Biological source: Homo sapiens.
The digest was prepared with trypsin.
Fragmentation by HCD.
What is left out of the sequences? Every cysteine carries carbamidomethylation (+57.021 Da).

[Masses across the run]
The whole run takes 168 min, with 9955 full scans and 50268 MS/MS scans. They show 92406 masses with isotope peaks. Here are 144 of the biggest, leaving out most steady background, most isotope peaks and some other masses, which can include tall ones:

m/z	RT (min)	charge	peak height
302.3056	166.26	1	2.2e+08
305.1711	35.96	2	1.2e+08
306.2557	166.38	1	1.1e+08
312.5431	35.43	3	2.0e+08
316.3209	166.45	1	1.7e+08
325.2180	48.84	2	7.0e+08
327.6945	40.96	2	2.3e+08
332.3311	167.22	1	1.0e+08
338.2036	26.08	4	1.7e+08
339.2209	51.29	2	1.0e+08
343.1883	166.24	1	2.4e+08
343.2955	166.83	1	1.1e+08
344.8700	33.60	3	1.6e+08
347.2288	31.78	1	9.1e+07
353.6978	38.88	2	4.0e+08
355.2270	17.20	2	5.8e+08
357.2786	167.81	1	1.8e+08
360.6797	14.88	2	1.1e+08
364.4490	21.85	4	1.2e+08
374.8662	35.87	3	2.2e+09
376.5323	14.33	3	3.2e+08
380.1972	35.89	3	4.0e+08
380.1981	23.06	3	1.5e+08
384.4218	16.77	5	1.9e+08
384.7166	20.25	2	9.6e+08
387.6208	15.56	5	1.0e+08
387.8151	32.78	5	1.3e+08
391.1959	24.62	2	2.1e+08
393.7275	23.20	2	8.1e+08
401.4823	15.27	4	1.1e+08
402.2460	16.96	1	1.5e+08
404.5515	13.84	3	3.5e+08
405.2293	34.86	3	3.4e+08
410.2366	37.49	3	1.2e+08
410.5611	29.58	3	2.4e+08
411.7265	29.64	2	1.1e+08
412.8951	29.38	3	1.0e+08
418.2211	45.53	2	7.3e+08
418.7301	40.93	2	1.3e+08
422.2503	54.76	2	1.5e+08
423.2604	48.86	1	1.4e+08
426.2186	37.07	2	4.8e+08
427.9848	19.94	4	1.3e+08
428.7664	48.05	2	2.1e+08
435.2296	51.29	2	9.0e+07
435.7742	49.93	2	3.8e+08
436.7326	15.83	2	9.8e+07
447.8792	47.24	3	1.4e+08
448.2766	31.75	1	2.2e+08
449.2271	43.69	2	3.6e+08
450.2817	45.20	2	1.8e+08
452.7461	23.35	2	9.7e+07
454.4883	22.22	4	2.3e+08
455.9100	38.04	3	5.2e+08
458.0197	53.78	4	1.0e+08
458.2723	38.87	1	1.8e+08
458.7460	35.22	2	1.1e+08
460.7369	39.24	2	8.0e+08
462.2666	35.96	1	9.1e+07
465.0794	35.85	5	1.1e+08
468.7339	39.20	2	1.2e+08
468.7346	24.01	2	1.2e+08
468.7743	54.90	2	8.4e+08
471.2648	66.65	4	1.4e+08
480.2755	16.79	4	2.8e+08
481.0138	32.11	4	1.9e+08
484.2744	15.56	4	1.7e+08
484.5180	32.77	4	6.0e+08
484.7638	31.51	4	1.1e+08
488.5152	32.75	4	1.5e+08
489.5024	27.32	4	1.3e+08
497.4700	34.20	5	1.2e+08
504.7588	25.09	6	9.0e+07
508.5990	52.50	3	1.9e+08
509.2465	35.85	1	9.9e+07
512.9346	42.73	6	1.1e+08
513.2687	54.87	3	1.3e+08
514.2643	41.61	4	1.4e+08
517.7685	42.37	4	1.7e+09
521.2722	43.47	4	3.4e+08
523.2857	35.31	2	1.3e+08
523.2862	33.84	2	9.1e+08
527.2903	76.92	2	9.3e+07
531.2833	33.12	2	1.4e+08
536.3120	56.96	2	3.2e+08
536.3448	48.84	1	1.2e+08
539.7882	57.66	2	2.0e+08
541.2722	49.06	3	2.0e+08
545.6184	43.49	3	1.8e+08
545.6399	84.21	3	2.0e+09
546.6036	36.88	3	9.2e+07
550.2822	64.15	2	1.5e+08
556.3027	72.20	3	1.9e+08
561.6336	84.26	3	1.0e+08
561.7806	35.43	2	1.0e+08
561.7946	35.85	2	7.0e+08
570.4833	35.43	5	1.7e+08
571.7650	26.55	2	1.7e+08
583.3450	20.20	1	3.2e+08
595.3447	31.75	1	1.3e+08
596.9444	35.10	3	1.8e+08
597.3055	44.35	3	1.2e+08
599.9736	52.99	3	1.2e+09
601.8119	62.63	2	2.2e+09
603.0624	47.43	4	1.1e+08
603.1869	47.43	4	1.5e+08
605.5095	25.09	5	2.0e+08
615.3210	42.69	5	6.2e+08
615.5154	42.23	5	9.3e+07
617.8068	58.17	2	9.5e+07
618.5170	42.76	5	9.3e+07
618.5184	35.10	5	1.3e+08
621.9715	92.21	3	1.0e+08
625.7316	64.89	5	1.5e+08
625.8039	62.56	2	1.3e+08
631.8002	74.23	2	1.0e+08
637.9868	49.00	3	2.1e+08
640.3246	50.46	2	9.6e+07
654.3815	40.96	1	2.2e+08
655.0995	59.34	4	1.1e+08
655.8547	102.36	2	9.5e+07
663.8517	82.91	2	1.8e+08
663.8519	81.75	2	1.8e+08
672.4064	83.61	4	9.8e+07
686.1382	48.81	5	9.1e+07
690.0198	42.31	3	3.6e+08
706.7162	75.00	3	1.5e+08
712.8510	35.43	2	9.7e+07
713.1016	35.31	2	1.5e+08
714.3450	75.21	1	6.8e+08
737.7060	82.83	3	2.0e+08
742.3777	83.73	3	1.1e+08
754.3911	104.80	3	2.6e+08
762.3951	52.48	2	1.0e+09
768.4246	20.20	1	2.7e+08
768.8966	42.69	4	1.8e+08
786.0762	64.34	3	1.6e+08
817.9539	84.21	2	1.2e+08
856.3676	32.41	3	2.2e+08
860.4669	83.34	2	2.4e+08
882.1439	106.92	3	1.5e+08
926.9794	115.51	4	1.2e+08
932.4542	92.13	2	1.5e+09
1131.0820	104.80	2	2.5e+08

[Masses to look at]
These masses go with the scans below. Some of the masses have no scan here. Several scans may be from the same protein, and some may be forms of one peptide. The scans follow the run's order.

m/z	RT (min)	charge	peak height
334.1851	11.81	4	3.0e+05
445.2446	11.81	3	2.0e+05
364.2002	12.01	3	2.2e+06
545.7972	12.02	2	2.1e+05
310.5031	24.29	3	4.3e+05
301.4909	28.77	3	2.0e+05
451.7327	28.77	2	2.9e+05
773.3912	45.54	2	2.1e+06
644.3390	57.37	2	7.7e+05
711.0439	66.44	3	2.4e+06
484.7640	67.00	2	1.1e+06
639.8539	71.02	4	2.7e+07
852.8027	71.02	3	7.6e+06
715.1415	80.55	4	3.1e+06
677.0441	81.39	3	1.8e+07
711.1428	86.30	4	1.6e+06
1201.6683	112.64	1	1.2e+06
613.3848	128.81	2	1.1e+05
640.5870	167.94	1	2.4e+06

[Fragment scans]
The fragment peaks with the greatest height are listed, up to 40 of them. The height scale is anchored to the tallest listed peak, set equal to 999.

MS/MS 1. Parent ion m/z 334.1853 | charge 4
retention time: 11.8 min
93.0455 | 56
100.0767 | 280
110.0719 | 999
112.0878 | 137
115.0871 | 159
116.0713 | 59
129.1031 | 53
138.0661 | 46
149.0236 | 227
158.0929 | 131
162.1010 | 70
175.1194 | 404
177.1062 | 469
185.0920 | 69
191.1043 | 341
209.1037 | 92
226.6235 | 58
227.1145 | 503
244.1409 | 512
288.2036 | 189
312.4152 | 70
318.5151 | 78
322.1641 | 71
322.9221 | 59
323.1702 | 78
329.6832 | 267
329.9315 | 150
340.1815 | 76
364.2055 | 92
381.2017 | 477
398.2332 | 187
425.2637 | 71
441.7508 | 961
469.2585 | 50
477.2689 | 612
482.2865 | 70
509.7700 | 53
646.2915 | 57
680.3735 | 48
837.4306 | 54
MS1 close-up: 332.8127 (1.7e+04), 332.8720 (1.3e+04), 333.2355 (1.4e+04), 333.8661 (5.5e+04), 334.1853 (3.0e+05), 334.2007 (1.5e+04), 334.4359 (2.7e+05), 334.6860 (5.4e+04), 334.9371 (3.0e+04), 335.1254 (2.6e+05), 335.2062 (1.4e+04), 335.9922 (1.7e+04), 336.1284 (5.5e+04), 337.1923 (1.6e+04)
Peak identities: 175.1194: y1 +R; 288.2036: y2 +L; 425.2637: y3 +H; 482.2865: y4 +G; 398.2332: y6(2+) +ER[+28.0313]; 441.7508: y7(2+) +S; 477.2689: y8(2+) +A; 318.5151: y8(3+); 364.2055: y9(3+) +H; 244.1409: b2 +SR; 381.2017: b3 +H; 191.1043: b3(2+); 226.6235: b4(2+) +A; 158.0929: y1-NH3; 227.1145: b2-NH3; 329.6832: precursor-H2O(4+); 329.9315: precursor-NH3(4+); 209.1037: internal HA; 110.0719: Imm-H; 112.0878: Imm-R-NH3
Leading candidate: SRHASER[+28.0313]GHLR - good, 85%
From: Zinc finger C3H1 domain-containing protein (ZFC3H1, O60293)

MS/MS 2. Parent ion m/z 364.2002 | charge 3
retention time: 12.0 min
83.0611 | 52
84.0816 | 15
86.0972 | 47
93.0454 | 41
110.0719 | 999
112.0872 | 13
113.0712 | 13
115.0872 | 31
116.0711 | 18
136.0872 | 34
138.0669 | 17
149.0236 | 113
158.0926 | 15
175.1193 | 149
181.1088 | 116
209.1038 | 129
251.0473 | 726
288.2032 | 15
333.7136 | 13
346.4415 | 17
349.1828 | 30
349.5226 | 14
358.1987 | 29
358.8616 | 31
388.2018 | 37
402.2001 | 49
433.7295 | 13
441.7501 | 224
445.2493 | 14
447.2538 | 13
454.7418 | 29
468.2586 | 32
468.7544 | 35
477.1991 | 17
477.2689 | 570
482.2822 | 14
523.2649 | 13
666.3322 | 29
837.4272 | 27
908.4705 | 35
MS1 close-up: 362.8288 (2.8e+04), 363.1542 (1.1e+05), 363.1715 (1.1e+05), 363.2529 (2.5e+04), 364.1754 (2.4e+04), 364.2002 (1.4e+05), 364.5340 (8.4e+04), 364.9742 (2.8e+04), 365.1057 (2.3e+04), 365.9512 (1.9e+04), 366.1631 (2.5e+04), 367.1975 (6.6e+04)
Relative to scan 1, this peptide measures about 243.13 Da lighter. The peaks in common include that scan's y1, y2, y4, y7(2+) and y8(2+).
Peak identities: 175.1193: y1 +R; 288.2032: y2 +L; 482.2822: y4 +GH; 333.7136: y5(2+) +R[+28.0313]; 441.7501: y7(2+) +SE; 477.2689: y8(2+) +A; 209.1038: b2 +HA; 666.3322: b6; 402.2001: b7(2+) +H; 158.0926: y1-NH3; 468.2586: y8-H2O(2+); 468.7544: y8-NH3(2+); 181.1088: a2; 358.1987: precursor-H2O(3+); 86.0972: Imm-L/I; 110.0719: Imm-H; 112.0872: Imm-R-NH3
Leading candidate: HASER[+28.0313]GHLR - good, 90%
From: Zinc finger C3H1 domain-containing protein (ZFC3H1, O60293)

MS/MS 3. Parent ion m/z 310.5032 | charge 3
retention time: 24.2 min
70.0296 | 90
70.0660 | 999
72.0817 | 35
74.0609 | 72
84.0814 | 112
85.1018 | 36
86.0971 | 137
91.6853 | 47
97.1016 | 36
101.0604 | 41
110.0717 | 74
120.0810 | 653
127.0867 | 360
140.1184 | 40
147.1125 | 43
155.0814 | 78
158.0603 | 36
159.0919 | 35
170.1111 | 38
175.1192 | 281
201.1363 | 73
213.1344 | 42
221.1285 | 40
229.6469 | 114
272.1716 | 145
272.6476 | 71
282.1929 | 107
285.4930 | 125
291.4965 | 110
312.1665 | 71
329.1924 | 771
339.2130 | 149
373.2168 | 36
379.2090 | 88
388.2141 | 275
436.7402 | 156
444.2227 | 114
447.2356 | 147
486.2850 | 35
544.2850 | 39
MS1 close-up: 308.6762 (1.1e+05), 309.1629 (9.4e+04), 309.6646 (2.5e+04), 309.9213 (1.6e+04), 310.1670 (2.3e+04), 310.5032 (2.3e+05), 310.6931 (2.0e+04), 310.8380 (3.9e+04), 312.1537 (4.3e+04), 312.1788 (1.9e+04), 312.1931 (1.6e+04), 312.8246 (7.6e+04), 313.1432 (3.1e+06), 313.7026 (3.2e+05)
Peak identities: 175.1192: y1 +R; 272.1716: y2 +P; 329.1924: y3 +G; 444.2227: y4 +D; 388.2141: y6(2+) +R[+28.0313]F; 436.7402: y7(2+) +P; 291.4965: y7(3+); 155.0814: b2 +GP; 339.2130: b3 +R[+28.0313]; 170.1111: b3(2+); 486.2850: b4 +F; 312.1665: y3-NH3; 379.2090: y6-H2O(2+); 127.0867: a2; 282.1929: internal PR[+28.0313]; 447.2356: internal R[+28.0313]FD; 544.2850: internal PR[+28.0313]FD; 70.0660: Imm-P; 120.0810: Imm-F
Leading candidate: GPR[+28.0313]FDGPR - good, 90%
From: YLP motif-containing protein 1 (YLPM1, P49750)

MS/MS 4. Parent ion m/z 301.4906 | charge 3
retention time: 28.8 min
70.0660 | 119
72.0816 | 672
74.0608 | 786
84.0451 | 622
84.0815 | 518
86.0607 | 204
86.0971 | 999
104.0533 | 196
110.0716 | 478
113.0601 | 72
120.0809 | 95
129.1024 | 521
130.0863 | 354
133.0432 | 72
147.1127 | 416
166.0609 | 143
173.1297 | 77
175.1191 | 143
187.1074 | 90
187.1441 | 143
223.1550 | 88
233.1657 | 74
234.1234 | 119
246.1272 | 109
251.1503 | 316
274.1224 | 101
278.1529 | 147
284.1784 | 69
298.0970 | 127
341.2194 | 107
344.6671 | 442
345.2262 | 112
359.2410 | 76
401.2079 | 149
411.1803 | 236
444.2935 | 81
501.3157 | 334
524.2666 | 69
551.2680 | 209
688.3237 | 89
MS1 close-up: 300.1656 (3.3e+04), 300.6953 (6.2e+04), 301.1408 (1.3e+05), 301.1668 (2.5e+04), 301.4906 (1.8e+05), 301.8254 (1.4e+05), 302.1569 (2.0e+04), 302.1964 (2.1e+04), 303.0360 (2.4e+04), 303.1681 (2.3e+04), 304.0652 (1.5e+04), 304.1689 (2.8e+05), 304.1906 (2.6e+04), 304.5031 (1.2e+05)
Peak identities: 147.1127: y1 +K; 74.0608: y1(2+); 278.1529: y2 +M; 551.2680: y4 +CL; 688.3237: y5 +H; 344.6671: y5(2+); 401.2079: y6(2+) +L; 129.1024: y1-H2O; 130.0863: y1-NH3; 187.1441: a2; 223.1550: internal LH-CO; 246.1272: internal CL-CO; 251.1503: internal LH; 274.1224: internal CL; 298.0970: internal HC; 411.1803: internal LHC; 524.2666: internal LHCL; 84.0815: Imm-K-NH3; 86.0971: Imm-L/I; 104.0533: Imm-M; 110.0716: Imm-H; 133.0432: Imm-C(cam)
Leading candidate: TLHCLMK - firm, 99%
From: Golgi apparatus protein 1 (GLG1, Q92896)

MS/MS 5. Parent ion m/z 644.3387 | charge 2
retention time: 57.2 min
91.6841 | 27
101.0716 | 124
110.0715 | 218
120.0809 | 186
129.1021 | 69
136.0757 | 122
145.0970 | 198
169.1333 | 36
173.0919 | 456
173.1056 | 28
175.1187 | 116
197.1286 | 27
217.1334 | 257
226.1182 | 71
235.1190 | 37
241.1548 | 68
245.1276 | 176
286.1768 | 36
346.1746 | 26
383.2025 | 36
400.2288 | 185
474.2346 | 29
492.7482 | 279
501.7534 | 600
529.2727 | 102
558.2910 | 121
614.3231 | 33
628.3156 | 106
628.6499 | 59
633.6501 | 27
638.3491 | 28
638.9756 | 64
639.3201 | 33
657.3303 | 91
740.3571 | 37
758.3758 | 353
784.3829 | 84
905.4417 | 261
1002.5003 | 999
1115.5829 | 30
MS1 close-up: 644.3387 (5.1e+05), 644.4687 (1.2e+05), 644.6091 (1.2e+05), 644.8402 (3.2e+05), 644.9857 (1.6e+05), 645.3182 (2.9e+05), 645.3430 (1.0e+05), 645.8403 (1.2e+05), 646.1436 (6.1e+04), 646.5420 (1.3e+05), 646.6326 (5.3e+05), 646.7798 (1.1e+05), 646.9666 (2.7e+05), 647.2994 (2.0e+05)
Peak identities: 175.1187: y1 +R; 400.2288: y3 +PQ; 529.2727: y4 +E; 657.3303: y5 +Q; 758.3758: y6 +T; 905.4417: y7 +F; 1002.5003: y8 +P; 501.7534: y8(2+); 1115.5829: y9 +I; 558.2910: y9(2+); 173.0919: b2 +TA; 286.1768: b3 +I; 383.2025: y3-NH3; 639.3201: y5-H2O; 492.7482: y8-H2O(2+); 145.0970: a2; 217.1334: internal PF-CO; 226.1182: internal PQ; 245.1276: internal PF; 346.1746: internal PFT; 474.2346: internal PFTQ; 101.0716: Imm-Q; 120.0809: Imm-F
Leading candidate: TAIPFTQEPQR - firm, 99%
From: Cytoplasmic FMR1-interacting protein 2 (CYFIP2, Q96F07)

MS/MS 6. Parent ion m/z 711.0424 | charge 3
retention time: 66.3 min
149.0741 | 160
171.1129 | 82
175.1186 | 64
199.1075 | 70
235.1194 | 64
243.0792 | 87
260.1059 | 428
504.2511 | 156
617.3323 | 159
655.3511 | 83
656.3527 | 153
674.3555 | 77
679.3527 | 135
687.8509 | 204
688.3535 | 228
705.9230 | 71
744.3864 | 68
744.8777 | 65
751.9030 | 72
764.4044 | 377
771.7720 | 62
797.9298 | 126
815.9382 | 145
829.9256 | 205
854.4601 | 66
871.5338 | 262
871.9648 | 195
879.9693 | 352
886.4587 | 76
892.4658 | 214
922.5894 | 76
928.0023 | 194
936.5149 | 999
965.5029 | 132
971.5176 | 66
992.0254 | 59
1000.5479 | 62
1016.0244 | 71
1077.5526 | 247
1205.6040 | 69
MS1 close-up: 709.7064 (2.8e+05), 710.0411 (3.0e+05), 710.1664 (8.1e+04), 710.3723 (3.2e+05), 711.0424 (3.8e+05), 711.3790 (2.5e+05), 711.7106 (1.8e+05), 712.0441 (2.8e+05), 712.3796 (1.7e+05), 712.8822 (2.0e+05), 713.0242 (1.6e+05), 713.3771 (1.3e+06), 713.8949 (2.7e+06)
Peak identities: 175.1186: y1 +R; 504.2511: y4 +NQS; 617.3323: y5 +L; 764.4044: y6 +F; 892.4658: y7 +Q; 1077.5526: y9 +GQ; 1205.6040: y10 +Q; 751.9030: y12(2+) +R[+28.0313]L; 815.9382: y13(2+) +Q; 879.9693: y14(2+) +Q; 936.5149: y15(2+) +L; 1000.5479: y16(2+) +Q; 260.1059: b2 +MQ; 928.0023: y15-NH3(2+); 992.0254: y16-NH3(2+); 243.0792: b2-NH3
Leading candidate: MQLQQR[+28.0313]LQGQQFLNQSR - good, 85%
From: Nuclear receptor coactivator 3 (NCOA3, Q9Y6Q9)

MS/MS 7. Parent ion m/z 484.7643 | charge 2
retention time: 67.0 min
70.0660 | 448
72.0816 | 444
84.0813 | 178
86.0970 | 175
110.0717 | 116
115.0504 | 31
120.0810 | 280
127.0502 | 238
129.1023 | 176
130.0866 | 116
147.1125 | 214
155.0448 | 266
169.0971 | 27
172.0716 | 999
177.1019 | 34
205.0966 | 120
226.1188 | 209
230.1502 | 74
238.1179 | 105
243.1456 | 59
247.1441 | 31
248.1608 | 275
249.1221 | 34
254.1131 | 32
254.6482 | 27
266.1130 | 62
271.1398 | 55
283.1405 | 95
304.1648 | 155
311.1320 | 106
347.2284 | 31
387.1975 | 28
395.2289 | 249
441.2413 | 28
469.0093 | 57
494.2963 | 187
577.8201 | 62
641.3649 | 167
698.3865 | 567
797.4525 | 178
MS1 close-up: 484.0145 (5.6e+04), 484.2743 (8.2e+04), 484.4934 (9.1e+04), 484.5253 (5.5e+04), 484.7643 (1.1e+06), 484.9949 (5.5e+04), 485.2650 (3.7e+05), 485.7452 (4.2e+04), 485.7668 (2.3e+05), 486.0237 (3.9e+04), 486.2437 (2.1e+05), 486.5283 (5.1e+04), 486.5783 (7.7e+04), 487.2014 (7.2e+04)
Peak identities: 147.1125: y1 +K; 248.1608: y2 +T; 395.2289: y3 +F; 494.2963: y4 +V; 641.3649: y5 +F; 698.3865: y6 +G; 797.4525: y7 +V; 172.0716: b2 +GN; 271.1398: b3 +V; 129.1023: y1-H2O; 130.0866: y1-NH3; 230.1502: y2-H2O; 155.0448: b2-NH3; 254.1131: b3-NH3; 311.1320: b4-NH3; 243.1456: a3; 177.1019: internal GF-CO; 205.0966: internal GF; 247.1441: internal FV; 249.1221: internal FT; 304.1648: internal VGF; 72.0816: Imm-V; 84.0813: Imm-K-NH3; 120.0810: Imm-F
Leading candidate: GNVGFVFTK - firm, 99%
From: Large ribosomal subunit protein uL10 (RPLP0, P05388) (or a close relative)

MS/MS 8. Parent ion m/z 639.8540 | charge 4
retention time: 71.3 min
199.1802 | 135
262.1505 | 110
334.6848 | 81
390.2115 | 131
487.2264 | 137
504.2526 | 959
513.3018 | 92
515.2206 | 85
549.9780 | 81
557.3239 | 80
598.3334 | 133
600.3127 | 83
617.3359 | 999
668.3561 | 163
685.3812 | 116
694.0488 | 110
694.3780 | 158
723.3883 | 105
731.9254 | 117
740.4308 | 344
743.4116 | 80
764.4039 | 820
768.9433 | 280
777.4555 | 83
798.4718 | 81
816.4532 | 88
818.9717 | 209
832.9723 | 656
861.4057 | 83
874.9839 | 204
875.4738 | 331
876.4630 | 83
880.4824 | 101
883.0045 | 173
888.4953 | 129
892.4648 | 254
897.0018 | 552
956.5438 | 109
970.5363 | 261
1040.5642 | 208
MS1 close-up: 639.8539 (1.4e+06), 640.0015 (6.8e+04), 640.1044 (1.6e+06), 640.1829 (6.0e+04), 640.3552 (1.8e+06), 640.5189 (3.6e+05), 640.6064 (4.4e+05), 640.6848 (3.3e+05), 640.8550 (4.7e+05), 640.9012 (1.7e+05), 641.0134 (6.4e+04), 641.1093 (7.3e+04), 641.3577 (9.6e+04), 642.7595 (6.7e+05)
Compared with scan 6, the neutral mass is about 425.28 Da heavier. Shared peaks include that scan's y4, y5, y6 and y7. Moved by the same mass: scan 6's b2 to 685.3812 (b5 here).
Peak identities: 262.1505: y2 +SR; 390.2115: y3 +Q; 504.2526: y4 +N; 617.3359: y5 +L; 764.4039: y6 +F; 892.4648: y7 +Q; 557.3239: b4; 685.3812: b5 +Q; 798.4718: b6 +L; 740.4308: b11(2+); 768.9433: b12(2+) +G; 832.9723: b13(2+) +Q; 897.0018: b14(2+) +Q; 598.3334: b14(3+); 970.5363: b15(2+) +F; 487.2264: y4-NH3; 600.3127: y5-NH3; 668.3561: b5-NH3; 334.6848: b5-NH3(2+); 731.9254: b11-NH3(2+); 888.4953: b14-NH3(2+)
Leading candidate: QLR[+28.0313]MQLQQR[+28.0313]LQGQQFLNQSR - good, 85%
From: Nuclear receptor coactivator 3 (NCOA3, Q9Y6Q9)

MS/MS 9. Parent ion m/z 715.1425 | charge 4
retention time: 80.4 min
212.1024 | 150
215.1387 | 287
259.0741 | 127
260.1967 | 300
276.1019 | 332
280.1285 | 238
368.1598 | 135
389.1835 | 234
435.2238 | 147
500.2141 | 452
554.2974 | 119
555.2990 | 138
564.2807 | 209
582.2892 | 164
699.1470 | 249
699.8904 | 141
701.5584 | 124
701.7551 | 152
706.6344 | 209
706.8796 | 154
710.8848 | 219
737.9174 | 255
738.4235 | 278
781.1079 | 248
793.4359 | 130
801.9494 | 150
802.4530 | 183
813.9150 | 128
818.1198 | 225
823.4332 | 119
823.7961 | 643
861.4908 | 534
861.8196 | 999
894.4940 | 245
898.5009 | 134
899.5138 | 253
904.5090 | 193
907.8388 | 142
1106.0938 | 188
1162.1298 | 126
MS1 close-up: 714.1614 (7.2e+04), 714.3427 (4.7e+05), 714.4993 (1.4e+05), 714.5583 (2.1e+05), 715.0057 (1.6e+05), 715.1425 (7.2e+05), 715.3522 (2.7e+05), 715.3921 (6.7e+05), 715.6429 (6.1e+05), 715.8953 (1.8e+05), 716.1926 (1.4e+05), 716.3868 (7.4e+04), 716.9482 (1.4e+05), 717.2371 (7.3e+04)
Peak identities: 260.1967: y2 +LK; 737.9174: y12(2+); 801.9494: y13(2+) +Q; 894.4940: y15(2+) +GQ; 738.4235: y18(3+) +R[+28.0313]LQ; 781.1079: y19(3+) +Q; 823.7961: y20(3+) +Q; 861.4908: y21(3+) +L; 276.1019: b2 +M[+15.9949]Q; 389.1835: b3 +L; 793.4359: y13-NH3(2+); 212.1024: b2-CH4SO; 259.0741: b2-NH3; 500.2141: b4-NH3; 555.2990: b9-H2O(2+); 699.1470: precursor-CH4SO(4+); 710.8848: precursor-NH3(4+); 802.4530: y13(2+) 13C; 861.8196: y21(3+) 13C
Leading candidate: M[+15.9949]QLQQR[+28.0313]LQGQQFLNQSR[+28.0313]QALELK - speculative, 35%
From: Nuclear receptor coactivator 3 (NCOA3, Q9Y6Q9), if the peptide is right

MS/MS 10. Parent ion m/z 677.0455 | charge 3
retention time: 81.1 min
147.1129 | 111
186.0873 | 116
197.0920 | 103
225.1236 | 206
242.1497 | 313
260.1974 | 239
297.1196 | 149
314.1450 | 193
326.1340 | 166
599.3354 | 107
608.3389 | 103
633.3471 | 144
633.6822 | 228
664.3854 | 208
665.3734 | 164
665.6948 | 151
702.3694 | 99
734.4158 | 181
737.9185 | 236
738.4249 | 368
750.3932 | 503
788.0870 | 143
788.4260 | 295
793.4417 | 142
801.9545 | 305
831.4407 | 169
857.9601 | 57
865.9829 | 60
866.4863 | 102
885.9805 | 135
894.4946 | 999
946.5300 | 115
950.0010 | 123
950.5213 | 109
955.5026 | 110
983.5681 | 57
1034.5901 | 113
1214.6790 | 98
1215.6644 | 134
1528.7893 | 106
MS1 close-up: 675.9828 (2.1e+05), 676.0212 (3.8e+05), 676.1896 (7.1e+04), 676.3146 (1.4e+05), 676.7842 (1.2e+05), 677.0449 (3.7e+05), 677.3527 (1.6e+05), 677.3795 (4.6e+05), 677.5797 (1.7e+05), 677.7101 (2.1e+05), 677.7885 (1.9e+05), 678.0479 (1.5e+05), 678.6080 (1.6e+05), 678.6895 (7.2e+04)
Peak identities: 147.1129: y1 +K; 260.1974: y2 +L; 1214.6790: y10; 664.3854: y11(2+) +L; 737.9185: y12(2+) +F; 801.9545: y13(2+) +Q; 865.9829: y14(2+) +Q; 894.4946: y15(2+) +G; 242.1497: b2 +LQ; 599.3354: y10-NH3(2+); 793.4417: y13-NH3(2+); 885.9805: y15-NH3(2+); 950.0010: y16-NH3(2+); 225.1236: b2-NH3; 186.0873: internal QG; 314.1450: internal QGQ; 738.4249: y12(2+) 13C; 866.4863: y14(2+) 13C
Leading candidate: LQGQQFLNQSR[+28.0313]QALELK - fair, 70%
From: Nuclear receptor coactivator 3 (NCOA3, Q9Y6Q9), if the peptide is right

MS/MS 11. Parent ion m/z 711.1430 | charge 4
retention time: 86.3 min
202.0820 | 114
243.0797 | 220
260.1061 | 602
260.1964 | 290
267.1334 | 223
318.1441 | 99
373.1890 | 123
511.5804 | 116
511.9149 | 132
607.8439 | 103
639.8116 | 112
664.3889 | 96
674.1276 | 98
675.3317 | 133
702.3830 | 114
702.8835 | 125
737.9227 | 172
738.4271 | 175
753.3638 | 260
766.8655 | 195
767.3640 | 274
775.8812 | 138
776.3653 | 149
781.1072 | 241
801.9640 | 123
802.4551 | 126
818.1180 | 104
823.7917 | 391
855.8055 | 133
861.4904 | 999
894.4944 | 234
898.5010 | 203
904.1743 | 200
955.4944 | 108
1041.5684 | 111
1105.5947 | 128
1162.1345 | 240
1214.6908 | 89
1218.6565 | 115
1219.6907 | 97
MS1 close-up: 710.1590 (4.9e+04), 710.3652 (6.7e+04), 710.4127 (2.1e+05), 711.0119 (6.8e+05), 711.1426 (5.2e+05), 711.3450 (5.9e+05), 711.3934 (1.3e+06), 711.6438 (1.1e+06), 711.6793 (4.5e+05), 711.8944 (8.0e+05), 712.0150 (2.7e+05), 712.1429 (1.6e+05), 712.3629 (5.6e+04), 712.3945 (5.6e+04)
Peak identities: 260.1964: y2 +LK; 1214.6908: y10; 607.8439: y10(2+); 664.3889: y11(2+) +L; 737.9227: y12(2+) +F; 801.9640: y13(2+) +Q; 894.4944: y15(2+) +GQ; 738.4271: y18(3+) +R[+28.0313]LQ; 781.1072: y19(3+) +Q; 823.7917: y20(3+) +Q; 861.4904: y21(3+) +L; 904.1743: y22(3+) +Q; 260.1061: b2 +MQ; 373.1890: b3 +L; 243.0797: b2-NH3; 1218.6565: b20-NH3(2+)
Leading candidate: MQLQQR[+28.0313]LQGQQFLNQSR[+28.0313]QALELK - fair, 80%
From: Nuclear receptor coactivator 3 (NCOA3, Q9Y6Q9), if the peptide is right

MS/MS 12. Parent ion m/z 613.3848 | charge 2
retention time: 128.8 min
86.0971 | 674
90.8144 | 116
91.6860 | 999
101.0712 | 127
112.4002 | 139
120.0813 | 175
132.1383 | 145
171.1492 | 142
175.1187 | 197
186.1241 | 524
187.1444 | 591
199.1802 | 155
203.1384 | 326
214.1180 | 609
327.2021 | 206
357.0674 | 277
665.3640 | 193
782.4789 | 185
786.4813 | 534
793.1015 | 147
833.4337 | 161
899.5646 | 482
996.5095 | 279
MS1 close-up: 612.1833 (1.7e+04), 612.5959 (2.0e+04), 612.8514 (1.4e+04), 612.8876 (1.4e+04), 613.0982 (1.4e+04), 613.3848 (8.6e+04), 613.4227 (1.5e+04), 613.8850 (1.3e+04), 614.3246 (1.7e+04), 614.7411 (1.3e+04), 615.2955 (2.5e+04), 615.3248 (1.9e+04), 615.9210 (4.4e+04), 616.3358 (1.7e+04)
Peak identities: 175.1187: y1 +R; 786.4813: y7; 899.5646: y8 +I; 214.1180: b2 +NV; 327.2021: b3 +L; 186.1241: a2; 86.0971: Imm-L/I; 101.0712: Imm-Q
Leading candidate: NVLISVLQAIR - good, 85%
From: Cytoplasmic FMR1-interacting protein 2 (CYFIP2, Q96F07)

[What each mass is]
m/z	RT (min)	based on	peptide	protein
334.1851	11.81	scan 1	SRHASER[+28.0313]GHLR	ZFC3H1
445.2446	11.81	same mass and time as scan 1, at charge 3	SRHASER[+28.0313]GHLR	ZFC3H1
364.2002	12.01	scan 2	HASER[+28.0313]GHLR	ZFC3H1
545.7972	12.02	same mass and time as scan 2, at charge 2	HASER[+28.0313]GHLR	ZFC3H1
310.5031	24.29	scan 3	GPR[+28.0313]FDGPR	YLPM1
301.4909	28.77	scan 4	TLHCLMK	GLG1
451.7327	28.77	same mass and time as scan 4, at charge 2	TLHCLMK	GLG1
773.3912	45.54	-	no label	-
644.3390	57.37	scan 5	TAIPFTQEPQR	CYFIP2
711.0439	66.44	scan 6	MQLQQR[+28.0313]LQGQQFLNQSR	NCOA3
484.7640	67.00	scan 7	GNVGFVFTK	RPLP0 (or a close relative)
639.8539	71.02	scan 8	QLR[+28.0313]MQLQQR[+28.0313]LQGQQFLNQSR	NCOA3
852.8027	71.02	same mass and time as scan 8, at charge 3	QLR[+28.0313]MQLQQR[+28.0313]LQGQQFLNQSR	NCOA3
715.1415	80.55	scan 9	M[+15.9949]QLQQR[+28.0313]LQGQQFLNQSR[+28.0313]QALELK (only a guess)	NCOA3, if the peptide is right
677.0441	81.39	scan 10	LQGQQFLNQSR[+28.0313]QALELK (uncertain)	NCOA3, if the peptide is right
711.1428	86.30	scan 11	MQLQQR[+28.0313]LQGQQFLNQSR[+28.0313]QALELK (uncertain)	NCOA3, if the peptide is right
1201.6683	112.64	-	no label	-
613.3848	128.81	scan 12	NVLISVLQAIR	CYFIP2
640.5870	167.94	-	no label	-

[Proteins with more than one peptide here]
- Scans 1 and 2: 2 peptides of Zinc finger C3H1 domain-containing protein (ZFC3H1, O60293). These scans cover residues 89-99 of its 1989 residues.
- Scans 5 and 12: 2 peptides of Cytoplasmic FMR1-interacting protein 2 (CYFIP2, Q96F07). These scans cover residues 504-514 and 891-901 of its 1278 residues.
- Scans 6 and 8: 2 peptides of Nuclear receptor coactivator 3 (NCOA3, Q9Y6Q9). These scans cover residues 1169-1188 of its 1424 residues. Scans 9, 10 and 11 may belong here too.